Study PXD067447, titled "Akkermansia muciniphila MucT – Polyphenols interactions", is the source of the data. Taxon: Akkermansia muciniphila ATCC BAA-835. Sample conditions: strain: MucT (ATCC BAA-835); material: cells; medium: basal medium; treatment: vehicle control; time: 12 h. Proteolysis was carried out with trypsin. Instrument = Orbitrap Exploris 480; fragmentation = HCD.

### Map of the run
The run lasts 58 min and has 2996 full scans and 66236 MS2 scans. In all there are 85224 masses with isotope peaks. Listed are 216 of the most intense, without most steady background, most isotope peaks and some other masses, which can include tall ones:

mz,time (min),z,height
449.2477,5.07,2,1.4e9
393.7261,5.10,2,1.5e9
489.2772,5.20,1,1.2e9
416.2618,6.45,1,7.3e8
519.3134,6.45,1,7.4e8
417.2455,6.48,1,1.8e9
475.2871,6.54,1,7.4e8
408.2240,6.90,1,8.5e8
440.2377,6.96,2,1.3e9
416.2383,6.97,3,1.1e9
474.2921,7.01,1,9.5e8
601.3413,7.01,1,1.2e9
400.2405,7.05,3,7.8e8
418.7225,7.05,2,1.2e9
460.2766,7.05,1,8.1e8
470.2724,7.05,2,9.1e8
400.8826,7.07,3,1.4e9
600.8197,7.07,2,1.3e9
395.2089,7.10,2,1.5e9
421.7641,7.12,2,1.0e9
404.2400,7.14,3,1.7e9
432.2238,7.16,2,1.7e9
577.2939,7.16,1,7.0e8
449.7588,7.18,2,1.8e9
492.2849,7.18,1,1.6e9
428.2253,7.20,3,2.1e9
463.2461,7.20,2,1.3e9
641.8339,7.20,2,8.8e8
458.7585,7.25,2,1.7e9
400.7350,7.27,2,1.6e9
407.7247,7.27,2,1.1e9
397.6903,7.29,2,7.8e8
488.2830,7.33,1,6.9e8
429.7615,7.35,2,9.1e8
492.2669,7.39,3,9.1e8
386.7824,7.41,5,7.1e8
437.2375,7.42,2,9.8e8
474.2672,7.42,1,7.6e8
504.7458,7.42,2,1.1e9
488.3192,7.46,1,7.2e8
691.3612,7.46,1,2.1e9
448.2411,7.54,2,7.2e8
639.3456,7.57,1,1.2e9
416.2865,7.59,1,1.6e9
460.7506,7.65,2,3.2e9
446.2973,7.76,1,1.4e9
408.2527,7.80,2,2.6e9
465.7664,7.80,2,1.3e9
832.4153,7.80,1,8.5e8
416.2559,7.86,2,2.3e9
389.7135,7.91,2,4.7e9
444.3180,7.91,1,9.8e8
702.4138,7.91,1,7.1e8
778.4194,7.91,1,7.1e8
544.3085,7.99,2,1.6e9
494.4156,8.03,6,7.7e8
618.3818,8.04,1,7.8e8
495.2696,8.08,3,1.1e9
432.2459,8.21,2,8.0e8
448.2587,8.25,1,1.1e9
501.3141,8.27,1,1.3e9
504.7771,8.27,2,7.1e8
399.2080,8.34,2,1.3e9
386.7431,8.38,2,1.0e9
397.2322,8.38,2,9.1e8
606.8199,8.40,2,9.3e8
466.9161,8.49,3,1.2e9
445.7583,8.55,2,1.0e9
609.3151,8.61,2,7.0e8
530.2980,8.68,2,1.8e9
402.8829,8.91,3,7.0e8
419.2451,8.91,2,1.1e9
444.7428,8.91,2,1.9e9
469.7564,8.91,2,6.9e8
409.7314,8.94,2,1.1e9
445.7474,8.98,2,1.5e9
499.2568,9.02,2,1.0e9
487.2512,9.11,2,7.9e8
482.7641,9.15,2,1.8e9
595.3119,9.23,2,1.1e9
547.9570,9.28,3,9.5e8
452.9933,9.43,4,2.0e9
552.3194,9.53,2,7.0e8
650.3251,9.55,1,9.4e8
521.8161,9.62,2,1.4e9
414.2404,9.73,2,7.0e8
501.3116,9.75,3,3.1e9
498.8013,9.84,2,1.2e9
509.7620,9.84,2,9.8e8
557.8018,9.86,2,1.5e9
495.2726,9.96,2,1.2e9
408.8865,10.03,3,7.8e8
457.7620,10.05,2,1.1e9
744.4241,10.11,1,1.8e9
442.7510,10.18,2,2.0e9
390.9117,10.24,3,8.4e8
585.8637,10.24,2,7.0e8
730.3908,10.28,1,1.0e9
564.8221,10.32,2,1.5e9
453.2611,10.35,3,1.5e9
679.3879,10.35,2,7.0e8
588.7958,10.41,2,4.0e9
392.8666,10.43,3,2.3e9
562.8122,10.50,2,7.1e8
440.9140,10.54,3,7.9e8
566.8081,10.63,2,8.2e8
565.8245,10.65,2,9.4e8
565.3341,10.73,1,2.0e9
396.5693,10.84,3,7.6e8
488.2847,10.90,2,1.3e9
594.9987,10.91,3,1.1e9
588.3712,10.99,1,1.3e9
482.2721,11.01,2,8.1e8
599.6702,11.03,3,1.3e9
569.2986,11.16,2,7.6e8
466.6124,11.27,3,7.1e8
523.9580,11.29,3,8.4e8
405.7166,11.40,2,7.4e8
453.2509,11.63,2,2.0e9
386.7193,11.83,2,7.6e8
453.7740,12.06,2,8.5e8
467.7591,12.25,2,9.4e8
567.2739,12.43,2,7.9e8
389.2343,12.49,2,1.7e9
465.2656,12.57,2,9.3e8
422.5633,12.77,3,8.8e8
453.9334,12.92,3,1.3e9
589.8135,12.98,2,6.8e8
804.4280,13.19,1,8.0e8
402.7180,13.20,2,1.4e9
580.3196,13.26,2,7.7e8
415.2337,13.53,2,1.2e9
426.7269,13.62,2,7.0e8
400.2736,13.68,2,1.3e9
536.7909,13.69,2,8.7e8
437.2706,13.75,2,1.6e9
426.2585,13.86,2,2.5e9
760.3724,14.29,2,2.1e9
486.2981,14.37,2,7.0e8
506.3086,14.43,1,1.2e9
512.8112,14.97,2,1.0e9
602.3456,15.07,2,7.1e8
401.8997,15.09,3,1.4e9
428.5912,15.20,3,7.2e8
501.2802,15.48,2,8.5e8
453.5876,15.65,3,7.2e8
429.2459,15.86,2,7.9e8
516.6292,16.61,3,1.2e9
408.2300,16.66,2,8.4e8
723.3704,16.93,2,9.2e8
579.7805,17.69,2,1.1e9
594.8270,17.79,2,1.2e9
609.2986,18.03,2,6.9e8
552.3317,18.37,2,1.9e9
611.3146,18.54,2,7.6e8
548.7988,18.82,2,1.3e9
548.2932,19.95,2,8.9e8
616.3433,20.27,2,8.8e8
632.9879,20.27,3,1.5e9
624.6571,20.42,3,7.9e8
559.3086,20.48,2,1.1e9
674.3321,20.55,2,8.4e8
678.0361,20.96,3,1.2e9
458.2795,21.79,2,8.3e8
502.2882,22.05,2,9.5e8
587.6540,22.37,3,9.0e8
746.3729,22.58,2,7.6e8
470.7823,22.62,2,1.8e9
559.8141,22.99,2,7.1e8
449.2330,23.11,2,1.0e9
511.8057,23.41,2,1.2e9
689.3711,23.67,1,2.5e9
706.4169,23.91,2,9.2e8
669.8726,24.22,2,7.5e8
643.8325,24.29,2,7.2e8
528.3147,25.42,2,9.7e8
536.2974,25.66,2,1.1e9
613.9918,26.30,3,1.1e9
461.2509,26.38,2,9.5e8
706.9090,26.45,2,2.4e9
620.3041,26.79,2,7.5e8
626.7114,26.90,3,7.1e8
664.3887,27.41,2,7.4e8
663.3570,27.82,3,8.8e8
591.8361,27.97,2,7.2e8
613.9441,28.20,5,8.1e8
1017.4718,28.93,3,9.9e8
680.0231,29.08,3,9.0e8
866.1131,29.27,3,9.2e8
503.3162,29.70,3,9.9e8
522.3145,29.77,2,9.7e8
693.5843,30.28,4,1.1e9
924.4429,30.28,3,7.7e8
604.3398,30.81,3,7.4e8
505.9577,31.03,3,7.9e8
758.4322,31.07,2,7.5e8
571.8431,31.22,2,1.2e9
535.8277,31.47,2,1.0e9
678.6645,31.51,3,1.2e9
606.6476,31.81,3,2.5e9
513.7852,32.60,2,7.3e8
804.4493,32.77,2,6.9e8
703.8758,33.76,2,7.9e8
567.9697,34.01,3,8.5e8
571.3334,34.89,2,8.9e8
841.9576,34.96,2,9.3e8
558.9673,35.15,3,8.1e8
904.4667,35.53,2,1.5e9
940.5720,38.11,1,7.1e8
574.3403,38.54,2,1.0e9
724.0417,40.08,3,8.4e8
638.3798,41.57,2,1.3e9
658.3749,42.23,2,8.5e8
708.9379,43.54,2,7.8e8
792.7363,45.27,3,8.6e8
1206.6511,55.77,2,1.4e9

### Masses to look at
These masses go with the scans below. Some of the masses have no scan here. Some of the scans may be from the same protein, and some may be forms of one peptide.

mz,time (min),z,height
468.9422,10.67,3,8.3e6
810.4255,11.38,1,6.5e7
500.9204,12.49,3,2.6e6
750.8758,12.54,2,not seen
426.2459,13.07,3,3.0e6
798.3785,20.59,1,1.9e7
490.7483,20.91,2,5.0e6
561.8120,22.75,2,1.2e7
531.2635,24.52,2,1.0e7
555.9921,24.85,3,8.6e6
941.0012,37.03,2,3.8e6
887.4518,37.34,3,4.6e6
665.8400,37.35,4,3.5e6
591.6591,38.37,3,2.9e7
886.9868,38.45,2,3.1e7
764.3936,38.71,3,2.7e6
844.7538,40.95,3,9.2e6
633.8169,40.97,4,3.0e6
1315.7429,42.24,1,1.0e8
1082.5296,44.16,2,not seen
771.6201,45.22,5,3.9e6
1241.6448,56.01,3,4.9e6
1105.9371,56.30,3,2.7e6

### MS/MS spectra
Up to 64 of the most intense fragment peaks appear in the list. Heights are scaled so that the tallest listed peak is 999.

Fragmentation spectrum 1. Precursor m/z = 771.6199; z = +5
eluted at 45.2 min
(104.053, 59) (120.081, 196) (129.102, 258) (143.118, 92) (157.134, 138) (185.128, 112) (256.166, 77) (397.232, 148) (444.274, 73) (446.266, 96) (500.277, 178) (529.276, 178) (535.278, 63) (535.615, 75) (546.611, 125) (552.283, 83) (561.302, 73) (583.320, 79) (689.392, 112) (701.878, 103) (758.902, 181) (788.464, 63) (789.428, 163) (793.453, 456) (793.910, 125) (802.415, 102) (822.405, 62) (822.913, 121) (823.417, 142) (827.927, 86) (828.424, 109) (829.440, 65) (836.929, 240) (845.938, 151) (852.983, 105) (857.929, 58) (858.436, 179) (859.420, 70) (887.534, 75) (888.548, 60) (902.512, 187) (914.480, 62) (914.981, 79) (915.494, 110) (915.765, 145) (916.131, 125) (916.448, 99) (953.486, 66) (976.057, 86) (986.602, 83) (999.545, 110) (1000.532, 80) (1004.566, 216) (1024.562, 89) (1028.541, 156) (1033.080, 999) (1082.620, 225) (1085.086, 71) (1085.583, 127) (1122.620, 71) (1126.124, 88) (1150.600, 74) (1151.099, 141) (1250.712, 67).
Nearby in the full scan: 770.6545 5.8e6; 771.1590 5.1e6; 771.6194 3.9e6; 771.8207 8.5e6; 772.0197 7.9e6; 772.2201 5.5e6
Ions assigned: 104.053 (immonium M); 120.081 (immonium F); 129.102 (y1-H2O); 143.118 (a2); 397.232 (y7(2+)); 444.274 (b8(2+)); 446.266 (y4); 535.278 (b16(3+)); 535.615 (b16(3+) iso1); 561.302 (b5); 583.320 (y5); 689.392 (b6); 701.878 (b14(2+)); 758.902 (b15(2+)); 788.464 (b7); 793.453 (y7); 793.910 (b16-NH3(2+)); 802.415 (b16(2+)); 836.929 (b17-H2O(2+)); 845.938 (b17(2+)); 852.983 (y15(2+)); 887.534 (b8); 902.512 (y16(2+)); 914.981 (b19-H2O(2+)); 976.057 (y17(2+)); 986.602 (b9); 1004.566 (y18(2+)); 1024.562 (y19-NH3(2+)); 1033.080 (y19(2+)); 1082.620 (y20(2+)); 1122.620 (y10); 1126.124 (y21(2+)); 1250.712 (y11)
Call: GLKFDKVVVMGNGGNSSVGGFVQNLVKDTLPLHELGK
Estimated probability: 0.99

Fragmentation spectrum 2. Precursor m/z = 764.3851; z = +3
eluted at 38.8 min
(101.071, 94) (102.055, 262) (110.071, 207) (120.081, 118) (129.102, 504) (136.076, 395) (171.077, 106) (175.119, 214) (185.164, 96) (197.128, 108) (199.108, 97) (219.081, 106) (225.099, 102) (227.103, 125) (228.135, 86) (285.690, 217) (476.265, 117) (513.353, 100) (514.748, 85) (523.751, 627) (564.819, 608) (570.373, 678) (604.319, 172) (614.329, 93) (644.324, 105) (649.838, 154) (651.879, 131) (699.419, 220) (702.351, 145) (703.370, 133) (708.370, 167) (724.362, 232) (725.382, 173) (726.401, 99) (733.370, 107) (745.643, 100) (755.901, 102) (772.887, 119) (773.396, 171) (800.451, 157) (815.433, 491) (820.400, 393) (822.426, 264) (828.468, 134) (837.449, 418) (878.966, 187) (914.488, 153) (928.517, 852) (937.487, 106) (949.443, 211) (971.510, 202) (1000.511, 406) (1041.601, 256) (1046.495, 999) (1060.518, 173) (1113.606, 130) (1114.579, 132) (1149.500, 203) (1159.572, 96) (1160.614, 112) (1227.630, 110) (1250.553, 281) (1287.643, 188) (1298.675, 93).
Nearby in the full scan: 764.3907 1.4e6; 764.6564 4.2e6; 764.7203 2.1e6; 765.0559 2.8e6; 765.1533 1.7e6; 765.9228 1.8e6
Ions assigned: 101.071 (immonium Q); 102.055 (immonium E); 175.119 (y1); 476.265 (y4); 514.748 (y9-H2O(2+)); 523.751 (y9(2+)); 604.319 (y5); 614.329 (b11-H2O(2+)); 702.351 (b6); 733.370 (y6); 815.433 (b7); 820.400 (y7); 928.517 (b8); 949.443 (y8); 1041.601 (b9); 1046.495 (y9); 1149.500 (y10); 1250.553 (y11)
Call: KALMEELLITCPESEQAMVR
Estimated probability: 0.99

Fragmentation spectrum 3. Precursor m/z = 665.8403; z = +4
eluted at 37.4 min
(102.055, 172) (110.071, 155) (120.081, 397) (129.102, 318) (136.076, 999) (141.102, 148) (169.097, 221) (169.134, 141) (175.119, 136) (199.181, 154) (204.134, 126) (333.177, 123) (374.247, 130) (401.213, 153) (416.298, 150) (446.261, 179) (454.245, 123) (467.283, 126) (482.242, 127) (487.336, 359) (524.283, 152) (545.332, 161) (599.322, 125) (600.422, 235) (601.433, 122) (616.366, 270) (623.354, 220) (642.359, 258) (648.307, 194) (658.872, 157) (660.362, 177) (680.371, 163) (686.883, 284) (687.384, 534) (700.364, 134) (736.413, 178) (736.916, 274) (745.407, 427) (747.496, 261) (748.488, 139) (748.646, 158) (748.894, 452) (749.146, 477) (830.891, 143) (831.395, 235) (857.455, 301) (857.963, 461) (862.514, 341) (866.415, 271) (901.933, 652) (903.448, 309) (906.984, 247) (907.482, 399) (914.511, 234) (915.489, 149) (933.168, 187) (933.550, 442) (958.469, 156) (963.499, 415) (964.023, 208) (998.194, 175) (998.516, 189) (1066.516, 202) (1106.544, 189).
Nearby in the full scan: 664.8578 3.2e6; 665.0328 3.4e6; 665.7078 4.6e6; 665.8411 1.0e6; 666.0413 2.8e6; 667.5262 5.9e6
Ions assigned: 102.055 (immonium E); 129.102 (b2(2+)); 204.134 (y2); 333.177 (y3); 446.261 (y4); 545.332 (y5); 616.366 (y6); 700.364 (b7); 745.407 (y7); 830.891 (b16(2+)); 831.395 (b8); 866.415 (b17(2+)); 901.933 (b18(2+)); 915.489 (y18(2+)); 958.469 (b19(2+))
Call: KKAEGEGMEMVGRGEAAAIEAVLEGK
Estimated probability: 0.90
Likely interfering peptide: APLNQVGPEGVADFLAIRK, charge 3, m/z 665.71; its peaks: 169.097 (b2); 416.298 (y3); 487.336 (y4); 524.283 (b5); 600.422 (y5); 623.354 (b6); 680.371 (b7); 862.514 (y7); 933.550 (y8)

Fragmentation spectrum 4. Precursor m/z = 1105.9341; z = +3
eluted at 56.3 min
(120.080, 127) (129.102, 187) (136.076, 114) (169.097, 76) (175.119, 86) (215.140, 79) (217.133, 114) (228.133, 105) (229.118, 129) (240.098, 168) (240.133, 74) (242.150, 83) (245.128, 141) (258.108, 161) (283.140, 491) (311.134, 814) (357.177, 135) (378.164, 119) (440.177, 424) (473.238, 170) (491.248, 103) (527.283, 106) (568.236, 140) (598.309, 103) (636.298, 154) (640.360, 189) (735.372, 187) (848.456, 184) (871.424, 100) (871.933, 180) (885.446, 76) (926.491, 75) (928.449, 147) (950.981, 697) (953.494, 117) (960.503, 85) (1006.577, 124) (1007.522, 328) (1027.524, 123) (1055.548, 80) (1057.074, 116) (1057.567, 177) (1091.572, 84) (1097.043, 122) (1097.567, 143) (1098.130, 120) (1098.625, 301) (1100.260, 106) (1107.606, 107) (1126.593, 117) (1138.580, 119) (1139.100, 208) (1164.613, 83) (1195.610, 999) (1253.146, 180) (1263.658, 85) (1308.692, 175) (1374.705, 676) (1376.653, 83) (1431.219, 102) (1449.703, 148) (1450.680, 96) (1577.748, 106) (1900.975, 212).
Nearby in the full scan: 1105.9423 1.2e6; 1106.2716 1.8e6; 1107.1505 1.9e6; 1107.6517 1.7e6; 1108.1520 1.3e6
Ions assigned: 136.076 (immonium Y); 175.119 (y1); 242.150 (b2); 357.177 (b3); 527.283 (b5); 598.309 (y10(2+)); 640.360 (b6); 928.449 (y7); 1027.524 (y8); 1055.548 (y20(2+)); 1097.567 (y21-NH3(2+)); 1100.260 (p-NH3(3+)); 1195.610 (y10); 1308.692 (y11)
Call: IQDIGLPVAVVTTSGTAAAELLPAVVEAYYQR
Estimated probability: 0.90

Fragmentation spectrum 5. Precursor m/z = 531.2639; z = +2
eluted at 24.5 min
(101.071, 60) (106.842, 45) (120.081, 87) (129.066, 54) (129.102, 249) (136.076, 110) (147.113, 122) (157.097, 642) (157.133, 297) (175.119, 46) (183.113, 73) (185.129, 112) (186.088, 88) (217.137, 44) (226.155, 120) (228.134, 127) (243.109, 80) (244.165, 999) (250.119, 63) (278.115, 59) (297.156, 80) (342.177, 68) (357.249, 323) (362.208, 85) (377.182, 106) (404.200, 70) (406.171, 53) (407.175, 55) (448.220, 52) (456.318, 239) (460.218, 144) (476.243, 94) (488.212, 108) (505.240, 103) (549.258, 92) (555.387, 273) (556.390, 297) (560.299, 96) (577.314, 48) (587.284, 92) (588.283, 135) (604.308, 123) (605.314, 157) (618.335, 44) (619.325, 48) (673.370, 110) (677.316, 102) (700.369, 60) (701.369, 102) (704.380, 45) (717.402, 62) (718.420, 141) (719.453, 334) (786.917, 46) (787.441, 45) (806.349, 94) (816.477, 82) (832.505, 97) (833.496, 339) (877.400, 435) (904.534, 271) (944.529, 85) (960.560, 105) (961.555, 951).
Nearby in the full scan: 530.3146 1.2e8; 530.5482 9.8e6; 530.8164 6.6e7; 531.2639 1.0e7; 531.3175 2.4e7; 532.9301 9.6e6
Ions assigned: 101.071 (immonium Q); 157.133 (a2); 175.119 (y1); 185.129 (b2); 549.258 (y4); 677.316 (y5); 806.349 (y6); 877.400 (y7)
Call: AIAEQWGMR
Estimated probability: 0.90
Likely interfering peptide: VGANYVVLPK, charge 2, m/z 530.32; its peaks: 147.113 (y1); 157.097 (b2); 228.134 (b3); 244.165 (y2); 342.177 (b4); 357.249 (y3); 456.318 (y4); 505.240 (b5); 555.387 (y5); 604.308 (b6)

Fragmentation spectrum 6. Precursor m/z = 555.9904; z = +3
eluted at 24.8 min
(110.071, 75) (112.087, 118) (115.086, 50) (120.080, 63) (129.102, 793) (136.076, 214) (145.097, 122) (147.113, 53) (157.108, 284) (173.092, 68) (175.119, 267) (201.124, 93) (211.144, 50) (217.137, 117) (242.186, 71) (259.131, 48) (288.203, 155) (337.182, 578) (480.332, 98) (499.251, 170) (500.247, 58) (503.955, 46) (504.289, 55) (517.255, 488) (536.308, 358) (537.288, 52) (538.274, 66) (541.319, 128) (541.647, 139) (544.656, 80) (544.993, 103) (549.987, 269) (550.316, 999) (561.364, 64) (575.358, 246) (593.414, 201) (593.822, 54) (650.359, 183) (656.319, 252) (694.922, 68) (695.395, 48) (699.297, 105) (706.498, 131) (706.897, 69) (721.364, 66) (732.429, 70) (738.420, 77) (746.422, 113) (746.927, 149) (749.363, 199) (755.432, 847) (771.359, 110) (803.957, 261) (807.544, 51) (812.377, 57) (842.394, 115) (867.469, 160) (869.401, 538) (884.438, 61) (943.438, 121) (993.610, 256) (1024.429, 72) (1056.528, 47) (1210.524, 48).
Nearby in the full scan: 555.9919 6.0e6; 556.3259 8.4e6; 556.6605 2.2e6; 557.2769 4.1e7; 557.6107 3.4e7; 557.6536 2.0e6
Ions assigned: 112.087 (immonium R-NH3); 145.097 (TA-CO internal); 157.108 (y1-H2O); 173.092 (TA internal); 175.119 (y1); 211.144 (PL internal); 259.131 (y5(2+)); 288.203 (b5-H2O(2+)); 337.182 (y6(2+)); 480.332 (b4); 503.955 (y14(3+)); 504.289 (y14(3+) iso1); 517.255 (y5); 549.987 (p-H2O(3+)); 550.316 (p-NH3(3+)); 575.358 (b10(2+)); 593.414 (b5); 593.822 (y11(2+)); 650.359 (y12(2+)); 694.922 (b13(2+)); 706.498 (b6); 746.422 (b14(2+)); 746.927 (b14(2+) iso1); 755.432 (y14(2+)); 771.359 (y7-NH3); 807.544 (b7); 842.394 (y8-NH3); 943.438 (y9-NH3); 993.610 (b9); 1056.528 (y10-NH3)
Call: RPLLLLTADRPAACR
Estimated probability: 0.99

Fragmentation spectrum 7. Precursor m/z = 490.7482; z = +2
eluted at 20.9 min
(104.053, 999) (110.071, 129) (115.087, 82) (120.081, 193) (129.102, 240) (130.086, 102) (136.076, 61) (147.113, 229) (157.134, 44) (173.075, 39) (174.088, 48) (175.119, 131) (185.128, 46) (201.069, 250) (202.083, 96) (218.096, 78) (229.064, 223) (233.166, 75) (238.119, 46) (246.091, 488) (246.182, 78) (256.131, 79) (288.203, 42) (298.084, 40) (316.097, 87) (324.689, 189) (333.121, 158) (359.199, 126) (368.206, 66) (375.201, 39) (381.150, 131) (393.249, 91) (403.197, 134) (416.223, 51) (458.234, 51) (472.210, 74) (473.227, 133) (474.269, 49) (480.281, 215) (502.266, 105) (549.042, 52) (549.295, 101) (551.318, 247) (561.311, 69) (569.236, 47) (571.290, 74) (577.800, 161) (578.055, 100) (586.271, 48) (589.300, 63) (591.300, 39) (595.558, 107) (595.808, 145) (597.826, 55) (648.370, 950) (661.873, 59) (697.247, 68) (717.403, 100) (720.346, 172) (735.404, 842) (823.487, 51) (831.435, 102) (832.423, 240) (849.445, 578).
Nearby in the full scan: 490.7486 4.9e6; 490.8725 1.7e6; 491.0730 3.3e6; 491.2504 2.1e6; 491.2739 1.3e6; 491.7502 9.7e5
Ions assigned: 104.053 (immonium M); 120.081 (immonium F); 129.102 (y1-H2O); 130.086 (y1-NH3); 147.113 (y1); 174.088 (NS-CO internal); 202.083 (NS internal); 218.096 (a2); 229.064 (b2-NH3); 238.119 (SPA-H2O internal); 246.091 (b2); 246.182 (y2); 256.131 (SPA internal); 316.097 (b3-NH3); 324.689 (y6(2+)); 333.121 (b3); 359.199 (y7-H2O(2+)); 368.206 (y7(2+)); 393.249 (y3); 403.197 (PASF internal); 416.223 (y8-H2O(2+)); 480.281 (y4); 502.266 (PASFV internal); 551.318 (y5); 648.370 (y6); 735.404 (y7); 831.435 (y8-H2O); 832.423 (y8-NH3); 849.445 (y8)
Call: MNSPASFVK
Estimated probability: 0.99

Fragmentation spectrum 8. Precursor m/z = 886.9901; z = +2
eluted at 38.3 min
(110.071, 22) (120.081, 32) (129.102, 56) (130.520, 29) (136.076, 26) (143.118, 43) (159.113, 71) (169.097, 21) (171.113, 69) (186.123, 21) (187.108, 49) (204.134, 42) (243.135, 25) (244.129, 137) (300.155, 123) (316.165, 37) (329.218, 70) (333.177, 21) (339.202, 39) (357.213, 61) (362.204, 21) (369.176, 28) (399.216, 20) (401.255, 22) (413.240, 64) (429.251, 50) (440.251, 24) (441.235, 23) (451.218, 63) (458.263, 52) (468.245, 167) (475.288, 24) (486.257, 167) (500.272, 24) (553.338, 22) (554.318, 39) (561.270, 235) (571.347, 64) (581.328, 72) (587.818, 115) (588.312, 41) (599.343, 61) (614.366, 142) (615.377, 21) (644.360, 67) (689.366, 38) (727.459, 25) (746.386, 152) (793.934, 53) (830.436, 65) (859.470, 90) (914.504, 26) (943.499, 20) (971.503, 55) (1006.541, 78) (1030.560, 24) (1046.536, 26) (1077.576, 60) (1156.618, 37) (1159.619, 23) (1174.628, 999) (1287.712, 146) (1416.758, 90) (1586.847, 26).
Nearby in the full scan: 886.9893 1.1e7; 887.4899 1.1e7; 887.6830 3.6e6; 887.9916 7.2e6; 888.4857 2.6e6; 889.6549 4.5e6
Ions assigned: 120.081 (immonium F); 129.102 (y1-H2O); 143.118 (GL-CO internal); 159.113 (a2); 169.097 (b2-H2O); 171.113 (GL internal); 186.123 (y2-H2O); 187.108 (b2); 204.134 (y2); 243.135 (LE internal); 244.129 (b3); 300.155 (GLE internal); 316.165 (PAF internal); 329.218 (a4); 333.177 (y3); 339.202 (b4-H2O); 357.213 (b4); 413.240 (GLEL internal); 429.251 (LPAF internal); 458.263 (a5); 468.245 (b5-H2O); 486.257 (b5); 561.270 (y5); 571.347 (a6); 581.328 (b6-H2O); 587.818 (y11(2+)); 599.343 (b6); 614.366 (PAFLGK internal); 644.360 (y12(2+)); 689.366 (y6); 746.386 (y7); 793.934 (y15(2+)); 859.470 (y8); 914.504 (b9); 1006.541 (y9); 1077.576 (y10); 1156.618 (y11-H2O); 1174.628 (y11); 1287.712 (y12); 1416.758 (y13)
Call: SVGLELPAFLGKPMEGK
Estimated probability: 0.99

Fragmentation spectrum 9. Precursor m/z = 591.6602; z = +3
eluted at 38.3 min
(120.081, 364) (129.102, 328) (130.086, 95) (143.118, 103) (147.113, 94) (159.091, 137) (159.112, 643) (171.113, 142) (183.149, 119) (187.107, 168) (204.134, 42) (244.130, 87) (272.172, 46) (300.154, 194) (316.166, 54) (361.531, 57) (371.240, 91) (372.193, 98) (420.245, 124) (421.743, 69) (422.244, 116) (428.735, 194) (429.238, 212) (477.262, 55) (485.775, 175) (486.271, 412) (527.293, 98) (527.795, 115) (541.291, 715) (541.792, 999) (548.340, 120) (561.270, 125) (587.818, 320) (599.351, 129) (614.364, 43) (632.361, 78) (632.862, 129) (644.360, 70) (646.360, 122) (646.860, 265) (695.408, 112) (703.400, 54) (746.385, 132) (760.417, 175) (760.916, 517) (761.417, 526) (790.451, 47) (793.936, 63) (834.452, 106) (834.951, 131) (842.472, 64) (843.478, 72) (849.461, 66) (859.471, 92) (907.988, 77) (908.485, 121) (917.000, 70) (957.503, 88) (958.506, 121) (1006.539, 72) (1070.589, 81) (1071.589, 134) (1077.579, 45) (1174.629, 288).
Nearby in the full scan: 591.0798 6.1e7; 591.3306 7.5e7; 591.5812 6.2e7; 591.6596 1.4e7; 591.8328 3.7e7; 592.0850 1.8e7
Same neutral mass as scan 8, at another charge and at about the same time. The peaks in common include that scan's y7, y8, y9, y10, y11, y11(2+), y12(2+) and y15(2+).
Ions assigned: 120.081 (immonium F); 129.102 (y1-H2O); 130.086 (y1-NH3); 147.113 (y1); 159.112 (a2); 187.107 (b2); 204.134 (y2); 244.130 (b3); 300.154 (GLE internal); 316.166 (PAF internal); 486.271 (PAFLG internal); 561.270 (y5); 587.818 (y11(2+)); 614.364 (PAFLGK internal); 644.360 (y12(2+)); 646.860 (b13-NH3(2+)); 746.385 (y7); 793.936 (y15(2+)); 834.951 (y16-NH3(2+)); 843.478 (y16(2+)); 859.471 (y8); 1006.539 (y9); 1077.579 (y10); 1174.629 (y11)
Call: SVGLELPAFLGKPMEGK
Estimated probability: 0.99
Likely interfering peptide: LRSDRDLPQPILDFFKTATK, charge 4, m/z 591.08; its peaks: 420.245 (y4); 548.340 (y5); 695.408 (y6); 842.472 (y7); 957.503 (y8); 1070.589 (y9)

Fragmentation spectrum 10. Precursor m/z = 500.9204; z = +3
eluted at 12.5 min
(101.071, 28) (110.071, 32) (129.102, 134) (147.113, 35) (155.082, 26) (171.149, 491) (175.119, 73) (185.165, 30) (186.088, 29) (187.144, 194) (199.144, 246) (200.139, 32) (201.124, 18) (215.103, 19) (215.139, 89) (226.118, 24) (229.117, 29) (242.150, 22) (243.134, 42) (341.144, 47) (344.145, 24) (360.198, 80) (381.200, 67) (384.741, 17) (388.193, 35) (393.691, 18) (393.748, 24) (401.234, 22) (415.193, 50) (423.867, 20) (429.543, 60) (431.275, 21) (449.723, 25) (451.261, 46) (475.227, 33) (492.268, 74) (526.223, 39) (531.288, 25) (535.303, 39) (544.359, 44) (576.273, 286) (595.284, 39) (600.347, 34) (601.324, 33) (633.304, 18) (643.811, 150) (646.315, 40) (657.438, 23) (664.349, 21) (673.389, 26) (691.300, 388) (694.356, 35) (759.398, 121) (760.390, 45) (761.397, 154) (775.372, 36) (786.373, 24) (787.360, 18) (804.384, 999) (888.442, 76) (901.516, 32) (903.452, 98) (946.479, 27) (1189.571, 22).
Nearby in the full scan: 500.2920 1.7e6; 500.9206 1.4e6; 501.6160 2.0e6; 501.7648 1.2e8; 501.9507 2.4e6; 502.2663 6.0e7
Ions assigned: 101.071 (immonium Q); 129.102 (y1-H2O); 147.113 (y1); 187.144 (a2); 215.139 (b2); 381.200 (y6(2+)); 429.543 (y12(3+)); 535.303 (y4); 595.284 (y11(2+)); 643.811 (y12(2+)); 664.349 (y5); 761.397 (y6); 946.479 (y8); 1189.571 (y11)
Call: TLPGADGQPETMRK
Estimated probability: 0.99
Likely interfering peptide: VVLDTDNAR, charge 2, m/z 501.77; its peaks: 175.119 (y1); 199.144 (b2); 360.198 (y3); 475.227 (y4); 576.273 (y5); 691.300 (y6); 804.384 (y7); 903.452 (y8)

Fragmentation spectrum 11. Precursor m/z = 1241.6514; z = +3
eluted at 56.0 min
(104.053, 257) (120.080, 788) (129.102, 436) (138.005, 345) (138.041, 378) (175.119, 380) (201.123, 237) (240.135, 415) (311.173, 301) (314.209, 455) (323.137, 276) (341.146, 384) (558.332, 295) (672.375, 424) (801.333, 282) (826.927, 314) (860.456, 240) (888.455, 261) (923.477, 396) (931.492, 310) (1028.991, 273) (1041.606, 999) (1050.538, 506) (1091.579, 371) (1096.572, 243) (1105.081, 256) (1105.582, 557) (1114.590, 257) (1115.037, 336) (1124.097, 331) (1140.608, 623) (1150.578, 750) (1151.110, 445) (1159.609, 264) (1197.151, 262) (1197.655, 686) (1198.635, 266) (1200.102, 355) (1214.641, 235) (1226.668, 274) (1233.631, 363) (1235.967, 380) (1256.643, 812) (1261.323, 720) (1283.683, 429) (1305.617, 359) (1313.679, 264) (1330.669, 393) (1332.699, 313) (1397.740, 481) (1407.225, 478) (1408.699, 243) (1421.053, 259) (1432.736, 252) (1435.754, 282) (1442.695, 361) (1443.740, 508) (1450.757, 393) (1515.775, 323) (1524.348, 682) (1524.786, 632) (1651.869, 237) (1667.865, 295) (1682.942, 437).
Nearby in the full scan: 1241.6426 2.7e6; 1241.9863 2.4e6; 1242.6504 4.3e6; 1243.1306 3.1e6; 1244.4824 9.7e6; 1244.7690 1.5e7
Ions assigned: 120.080 (immonium F); 175.119 (y1); 558.332 (y5); 923.477 (b19(2+)); 1096.572 (b22-NH3(2+)); 1105.081 (b22(2+)); 1105.582 (b22(2+) iso1); 1140.608 (b23(2+)); 1197.151 (b24(2+)); 1197.655 (b24(2+) iso1); 1235.967 (p-NH3(3+)); 1330.669 (y13); 1443.740 (y14); 1651.869 (y16)
Call: TGFSGLARPSSVVTGDLEAILHALGDIDTVGDVNGLR
Estimated probability: 0.60

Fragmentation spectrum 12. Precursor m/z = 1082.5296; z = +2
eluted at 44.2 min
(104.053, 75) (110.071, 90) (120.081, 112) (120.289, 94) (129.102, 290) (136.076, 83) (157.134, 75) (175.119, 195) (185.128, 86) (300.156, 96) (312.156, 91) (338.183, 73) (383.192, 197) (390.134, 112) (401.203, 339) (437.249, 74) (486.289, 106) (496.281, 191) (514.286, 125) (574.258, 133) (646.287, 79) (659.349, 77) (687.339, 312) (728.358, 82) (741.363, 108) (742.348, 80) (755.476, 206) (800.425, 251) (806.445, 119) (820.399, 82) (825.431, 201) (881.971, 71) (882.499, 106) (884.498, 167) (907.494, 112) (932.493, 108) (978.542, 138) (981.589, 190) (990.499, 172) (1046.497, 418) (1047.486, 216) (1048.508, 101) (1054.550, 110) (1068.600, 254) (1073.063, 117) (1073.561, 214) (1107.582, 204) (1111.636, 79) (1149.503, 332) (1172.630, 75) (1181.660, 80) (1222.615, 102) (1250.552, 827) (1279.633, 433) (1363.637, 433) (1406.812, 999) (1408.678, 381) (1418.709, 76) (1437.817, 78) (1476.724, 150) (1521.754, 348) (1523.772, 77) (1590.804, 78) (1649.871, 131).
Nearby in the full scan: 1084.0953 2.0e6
Ions assigned: 104.053 (immonium M); 157.134 (a2); 175.119 (y1); 185.128 (b2); 390.134 (MEE internal); 574.258 (b5); 659.349 (a6); 687.339 (b6); 800.425 (b7); 820.399 (y7); 1046.497 (y9); 1149.503 (y10); 1250.552 (y11); 1363.637 (y12); 1476.724 (y13)
Call: ALMEELLITCPESEQAMVR at M+1
Estimated probability: 0.99

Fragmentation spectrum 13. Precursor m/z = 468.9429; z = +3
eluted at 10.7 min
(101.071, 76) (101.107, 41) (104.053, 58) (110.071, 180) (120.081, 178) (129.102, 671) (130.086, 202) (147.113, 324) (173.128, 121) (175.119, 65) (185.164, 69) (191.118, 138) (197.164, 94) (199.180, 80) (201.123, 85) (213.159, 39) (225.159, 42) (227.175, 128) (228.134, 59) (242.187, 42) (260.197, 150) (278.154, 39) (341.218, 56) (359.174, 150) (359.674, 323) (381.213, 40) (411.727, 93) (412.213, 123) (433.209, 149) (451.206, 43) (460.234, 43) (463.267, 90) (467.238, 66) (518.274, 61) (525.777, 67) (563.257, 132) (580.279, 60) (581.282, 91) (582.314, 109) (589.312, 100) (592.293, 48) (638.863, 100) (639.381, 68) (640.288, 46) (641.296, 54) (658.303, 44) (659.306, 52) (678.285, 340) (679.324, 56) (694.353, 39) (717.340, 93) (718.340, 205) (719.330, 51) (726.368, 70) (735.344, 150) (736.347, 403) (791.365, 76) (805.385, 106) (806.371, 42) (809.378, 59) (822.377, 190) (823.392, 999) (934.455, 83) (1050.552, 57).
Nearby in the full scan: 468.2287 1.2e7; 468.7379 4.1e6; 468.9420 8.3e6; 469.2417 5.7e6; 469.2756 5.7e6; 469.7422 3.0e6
Ions assigned: 101.071 (immonium Q); 101.107 (a1); 110.071 (immonium H); 120.081 (immonium F); 129.102 (y1-H2O); 130.086 (y1-NH3); 147.113 (y1); 225.159 (b2-NH3); 242.187 (b2); 341.218 (LVQ internal); 381.213 (y3); 412.213 (y7(2+)); 463.267 (p-NH3(3+)); 467.238 (y8-H2O(2+)); 518.274 (y4); 525.777 (y9(2+)); 582.314 (y10(2+)); 589.312 (y5); 638.863 (y11(2+)); 726.368 (y6); 934.455 (y8-NH3); 1050.552 (y9)
Call: KLLVQPHAHSFK
Estimated probability: 0.99

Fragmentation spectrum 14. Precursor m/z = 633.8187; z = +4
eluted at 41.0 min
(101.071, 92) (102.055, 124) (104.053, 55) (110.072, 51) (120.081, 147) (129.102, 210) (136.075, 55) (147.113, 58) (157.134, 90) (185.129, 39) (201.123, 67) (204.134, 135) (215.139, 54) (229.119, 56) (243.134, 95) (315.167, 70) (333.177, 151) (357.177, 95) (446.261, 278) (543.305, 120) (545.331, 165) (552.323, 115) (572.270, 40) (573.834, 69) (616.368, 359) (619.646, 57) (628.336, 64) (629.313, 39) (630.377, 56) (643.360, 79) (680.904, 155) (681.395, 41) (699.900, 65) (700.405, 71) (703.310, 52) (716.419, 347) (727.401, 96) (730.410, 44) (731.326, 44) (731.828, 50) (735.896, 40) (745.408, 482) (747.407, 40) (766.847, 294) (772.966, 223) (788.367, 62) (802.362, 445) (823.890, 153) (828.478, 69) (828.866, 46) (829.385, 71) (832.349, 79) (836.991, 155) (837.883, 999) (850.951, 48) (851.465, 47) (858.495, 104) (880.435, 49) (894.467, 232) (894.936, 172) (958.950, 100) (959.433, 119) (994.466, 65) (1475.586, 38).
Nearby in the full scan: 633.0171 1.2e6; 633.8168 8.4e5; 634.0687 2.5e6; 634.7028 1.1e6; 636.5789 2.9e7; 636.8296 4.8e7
Against scan 3, the neutral mass is about 128.09 Da lighter. The peaks in common include that scan's y2, y3, y4, y5, y6 and y7. Shifted by that mass, divided by the ion's charge: that scan's b7 to 572.270 (b6 here), b8 to 703.310 (b7 here), b16(2+) to 766.847 (b15(2+) here), b17(2+) to 802.362 (b16(2+) here), b18(2+) to 837.883 (b17(2+) here).
Ions assigned: 102.055 (immonium E); 104.053 (immonium M); 129.102 (y1-H2O); 147.113 (y1); 157.134 (AI-CO internal); 185.129 (AI internal); 204.134 (y2); 215.139 (IE-CO internal); 243.134 (IE internal); 315.167 (y3-H2O); 333.177 (y3); 446.261 (y4); 545.331 (y5); 572.270 (b6); 616.368 (y6); 629.313 (p-H2O(4+)); 703.310 (b7); 727.401 (y7-H2O); 731.326 (b14(2+)); 731.828 (b14(2+) iso1); 735.896 (y15(2+)); 745.408 (y7); 766.847 (b15(2+)); 802.362 (b16(2+)); 828.866 (b17-H2O(2+)); 832.349 (b8); 837.883 (b17(2+)); 850.951 (y17(2+)); 858.495 (y8); 958.950 (b19(2+)); 994.466 (b20(2+))
Call: KAEGEGMEMVGRGEAAAIEAVLEGK
Estimated probability: 0.99

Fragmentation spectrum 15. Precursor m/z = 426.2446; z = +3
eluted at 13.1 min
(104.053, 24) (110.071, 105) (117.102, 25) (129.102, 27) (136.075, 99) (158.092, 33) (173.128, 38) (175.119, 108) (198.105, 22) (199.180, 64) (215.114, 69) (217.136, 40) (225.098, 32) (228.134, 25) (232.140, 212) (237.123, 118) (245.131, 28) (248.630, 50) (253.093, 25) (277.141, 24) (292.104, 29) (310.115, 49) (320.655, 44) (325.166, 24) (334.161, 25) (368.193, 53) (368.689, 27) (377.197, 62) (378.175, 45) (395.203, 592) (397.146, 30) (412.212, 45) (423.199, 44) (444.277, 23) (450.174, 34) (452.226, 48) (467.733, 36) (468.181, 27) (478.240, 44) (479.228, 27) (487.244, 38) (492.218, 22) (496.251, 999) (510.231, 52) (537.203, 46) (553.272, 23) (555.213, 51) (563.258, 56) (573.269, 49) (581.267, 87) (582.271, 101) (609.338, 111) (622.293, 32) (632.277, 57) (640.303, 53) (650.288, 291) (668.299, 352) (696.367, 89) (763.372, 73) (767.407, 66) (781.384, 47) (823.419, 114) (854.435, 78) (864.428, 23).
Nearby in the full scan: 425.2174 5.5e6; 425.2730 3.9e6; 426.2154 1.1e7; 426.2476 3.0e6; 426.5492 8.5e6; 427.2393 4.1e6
Ions assigned: 110.071 (immonium H); 129.102 (y1-H2O); 199.180 (a2); 412.212 (y7(2+)); 467.733 (y8-NH3(2+)); 823.419 (y7)
Call: LLVQPHAHSFK
Estimated probability: 0.60

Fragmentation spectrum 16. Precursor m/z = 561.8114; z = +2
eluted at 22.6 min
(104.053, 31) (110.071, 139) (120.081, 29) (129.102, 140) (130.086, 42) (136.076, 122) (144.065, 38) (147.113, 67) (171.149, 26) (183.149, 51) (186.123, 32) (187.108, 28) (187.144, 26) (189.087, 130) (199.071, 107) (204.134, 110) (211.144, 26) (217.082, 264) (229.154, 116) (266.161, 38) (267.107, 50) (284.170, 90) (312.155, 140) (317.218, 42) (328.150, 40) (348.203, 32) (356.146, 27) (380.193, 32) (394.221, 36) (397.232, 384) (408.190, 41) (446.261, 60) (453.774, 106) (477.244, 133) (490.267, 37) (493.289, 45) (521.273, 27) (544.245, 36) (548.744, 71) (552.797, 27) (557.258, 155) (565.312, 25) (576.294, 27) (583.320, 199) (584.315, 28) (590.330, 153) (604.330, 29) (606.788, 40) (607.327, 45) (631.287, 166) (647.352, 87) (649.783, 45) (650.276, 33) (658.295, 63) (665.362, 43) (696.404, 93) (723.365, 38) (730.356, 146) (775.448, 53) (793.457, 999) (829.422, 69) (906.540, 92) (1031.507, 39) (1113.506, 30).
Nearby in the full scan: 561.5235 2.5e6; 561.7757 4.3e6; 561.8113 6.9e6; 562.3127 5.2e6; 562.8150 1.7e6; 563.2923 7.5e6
Relative to scan 1, this peptide measures about 2731.45 Da lighter. Recurring here: that scan's y4, y5, y7 and y7(2+).
Ions assigned: 110.071 (immonium H); 129.102 (y1-H2O); 130.086 (y1-NH3); 147.113 (y1); 183.149 (LP-CO internal); 187.108 (y2-NH3); 189.087 (a2); 199.071 (b2-H2O); 204.134 (y2); 211.144 (LP internal); 217.082 (b2); 267.107 (HE internal); 312.155 (b3-H2O); 317.218 (y3); 348.203 (PLH internal); 380.193 (LHE internal); 397.232 (y7(2+)); 446.261 (y4); 453.774 (y8(2+)); 477.244 (PLHE internal); 565.312 (y5-H2O); 583.320 (y5); 590.330 (PLHEL internal); 647.352 (PLHELG internal); 696.404 (y6); 775.448 (y7-H2O); 793.457 (y7); 906.540 (y8)
Call: DTLPLHELGK
Estimated probability: 0.99
Likely interfering peptide: KGHAVNYNNDVCVVVSMEHK, charge 4, m/z 561.52; its peaks: 186.123 (b2); 284.170 (y2); 394.221 (b4); 493.289 (b5); 607.327 (b6); 631.287 (y5); 730.356 (y6); 829.422 (y7); 1031.507 (y9); 1113.506 (b10)

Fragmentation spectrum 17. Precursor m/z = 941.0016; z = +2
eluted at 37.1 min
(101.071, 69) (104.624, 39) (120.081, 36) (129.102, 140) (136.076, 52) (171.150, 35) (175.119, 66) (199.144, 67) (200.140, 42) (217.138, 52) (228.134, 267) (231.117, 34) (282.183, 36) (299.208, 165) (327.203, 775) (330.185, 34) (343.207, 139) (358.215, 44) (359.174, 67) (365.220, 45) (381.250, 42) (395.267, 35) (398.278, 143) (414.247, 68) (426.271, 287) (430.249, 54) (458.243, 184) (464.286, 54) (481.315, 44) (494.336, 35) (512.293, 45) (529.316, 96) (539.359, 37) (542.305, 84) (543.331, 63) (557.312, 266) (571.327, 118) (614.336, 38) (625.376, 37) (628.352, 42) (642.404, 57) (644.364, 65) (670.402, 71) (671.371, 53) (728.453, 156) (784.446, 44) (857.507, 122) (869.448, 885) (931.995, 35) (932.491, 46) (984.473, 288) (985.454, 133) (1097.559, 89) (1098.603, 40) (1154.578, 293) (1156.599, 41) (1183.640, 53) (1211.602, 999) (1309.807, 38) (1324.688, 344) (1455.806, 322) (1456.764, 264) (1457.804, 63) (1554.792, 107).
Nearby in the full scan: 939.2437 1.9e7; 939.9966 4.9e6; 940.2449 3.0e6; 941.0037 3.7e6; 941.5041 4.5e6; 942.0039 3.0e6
Ions assigned: 101.071 (immonium Q); 171.150 (VV-CO internal); 175.119 (y1); 199.144 (VV internal); 200.140 (a3); 228.134 (b3); 231.117 (VM internal); 299.208 (a4); 327.203 (b4); 330.185 (VVM internal); 343.207 (y3); 359.174 (MIGG internal); 398.278 (a5); 414.247 (y4); 426.271 (b5); 529.316 (a6); 542.305 (y5); 557.312 (b6); 642.404 (a7); 670.402 (b7); 784.446 (b9); 869.448 (y8); 931.995 (p-H2O(2+)); 932.491 (p-NH3(2+)); 984.473 (y9); 1097.559 (y10); 1154.578 (y11); 1211.602 (y12); 1324.688 (y13); 1554.792 (y15)
Call: GGLVVMIGGLDPTEQAPAR
Estimated probability: 0.99

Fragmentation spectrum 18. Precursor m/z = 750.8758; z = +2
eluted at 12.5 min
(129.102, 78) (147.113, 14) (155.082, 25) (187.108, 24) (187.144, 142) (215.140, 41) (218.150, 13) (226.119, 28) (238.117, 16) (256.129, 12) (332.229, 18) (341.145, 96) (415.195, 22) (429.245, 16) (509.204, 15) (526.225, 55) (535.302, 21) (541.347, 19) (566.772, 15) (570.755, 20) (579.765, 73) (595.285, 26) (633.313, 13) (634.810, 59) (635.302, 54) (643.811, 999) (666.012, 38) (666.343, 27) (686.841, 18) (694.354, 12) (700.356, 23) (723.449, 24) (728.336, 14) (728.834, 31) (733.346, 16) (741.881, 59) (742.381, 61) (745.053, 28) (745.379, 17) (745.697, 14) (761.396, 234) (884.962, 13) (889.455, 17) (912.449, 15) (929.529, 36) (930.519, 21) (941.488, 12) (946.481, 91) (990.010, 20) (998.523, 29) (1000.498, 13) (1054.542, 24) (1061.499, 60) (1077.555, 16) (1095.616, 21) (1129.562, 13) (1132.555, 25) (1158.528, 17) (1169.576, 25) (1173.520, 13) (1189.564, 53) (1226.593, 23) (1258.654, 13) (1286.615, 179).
Same neutral mass as scan 10, in a different charge state and at about the same time. The peaks in common include that scan's b2, y1, y4, y6, y8, y11, y11(2+) and y12(2+).
Ions assigned: 129.102 (y1-H2O); 147.113 (y1); 155.082 (PG internal); 187.144 (a2); 215.140 (b2); 226.119 (QP internal); 341.145 (PGAD internal); 526.225 (PGADGQ internal); 535.302 (y4); 566.772 (y10(2+)); 595.285 (y11(2+)); 634.810 (y12-H2O(2+)); 635.302 (y12-NH3(2+)); 643.811 (y12(2+)); 700.356 (y13(2+)); 761.396 (y6); 889.455 (y7); 946.481 (y8); 1061.499 (y9); 1189.564 (y11); 1286.615 (y12)
Call: TLPGADGQPETMRK
Estimated probability: 0.99

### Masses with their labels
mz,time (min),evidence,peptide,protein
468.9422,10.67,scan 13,KLLVQPHAHSFK,menD
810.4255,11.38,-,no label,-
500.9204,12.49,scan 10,TLPGADGQPETMRK,menD
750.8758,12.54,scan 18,TLPGADGQPETMRK,menD
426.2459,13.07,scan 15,LLVQPHAHSFK (uncertain),"menD, if the peptide is right"
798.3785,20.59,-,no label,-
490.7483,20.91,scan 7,MNSPASFVK,menD
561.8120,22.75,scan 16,DTLPLHELGK,Band 7 protein (B2UPD8)
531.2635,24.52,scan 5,AIAEQWGMR,menD
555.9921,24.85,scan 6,RPLLLLTADRPAACR,menD
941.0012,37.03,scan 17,GGLVVMIGGLDPTEQAPAR,menD
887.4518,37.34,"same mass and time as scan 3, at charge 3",KKAEGEGMEMVGRGEAAAIEAVLEGK,Band 7 protein (B2UPD8)
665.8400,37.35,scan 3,KKAEGEGMEMVGRGEAAAIEAVLEGK,Band 7 protein (B2UPD8)
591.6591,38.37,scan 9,SVGLELPAFLGKPMEGK,Band 7 protein (B2UPD8)
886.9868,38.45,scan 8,SVGLELPAFLGKPMEGK,Band 7 protein (B2UPD8)
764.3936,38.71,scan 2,KALMEELLITCPESEQAMVR,menD
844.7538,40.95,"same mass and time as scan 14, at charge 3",KAEGEGMEMVGRGEAAAIEAVLEGK,Band 7 protein (B2UPD8)
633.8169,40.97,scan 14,KAEGEGMEMVGRGEAAAIEAVLEGK,Band 7 protein (B2UPD8)
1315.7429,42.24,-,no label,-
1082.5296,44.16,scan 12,ALMEELLITCPESEQAMVR at M+1,menD
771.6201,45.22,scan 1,GLKFDKVVVMGNGGNSSVGGFVQNLVKDTLPLHELGK,Band 7 protein (B2UPD8)
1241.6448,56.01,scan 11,TGFSGLARPSSVVTGDLEAILHALGDIDTVGDVNGLR (uncertain),"menD, if the peptide is right"
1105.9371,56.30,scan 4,IQDIGLPVAVVTTSGTAAAELLPAVVEAYYQR,menD

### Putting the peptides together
- Scans 1, 3, 8, 9, 14 and 16: 5 peptides of Band 7 protein (Amuc_0578, B2UPD8). These scans cover residues 359-384 and 423-476 of its 500 residues.
- Scans 2, 4, 5, 6, 7, 10, 12, 13, 17 and 18: 9 peptides of 2-succinyl-5-enolpyruvyl-6-hydroxy-3-cyclohexene-1-carboxylate synthase (menD, B2UPN5). These scans cover residues 1-9, 63-109, 200-218, 332-351 and 455-488 of its 533 residues. Scans 11 and 15 may belong here too.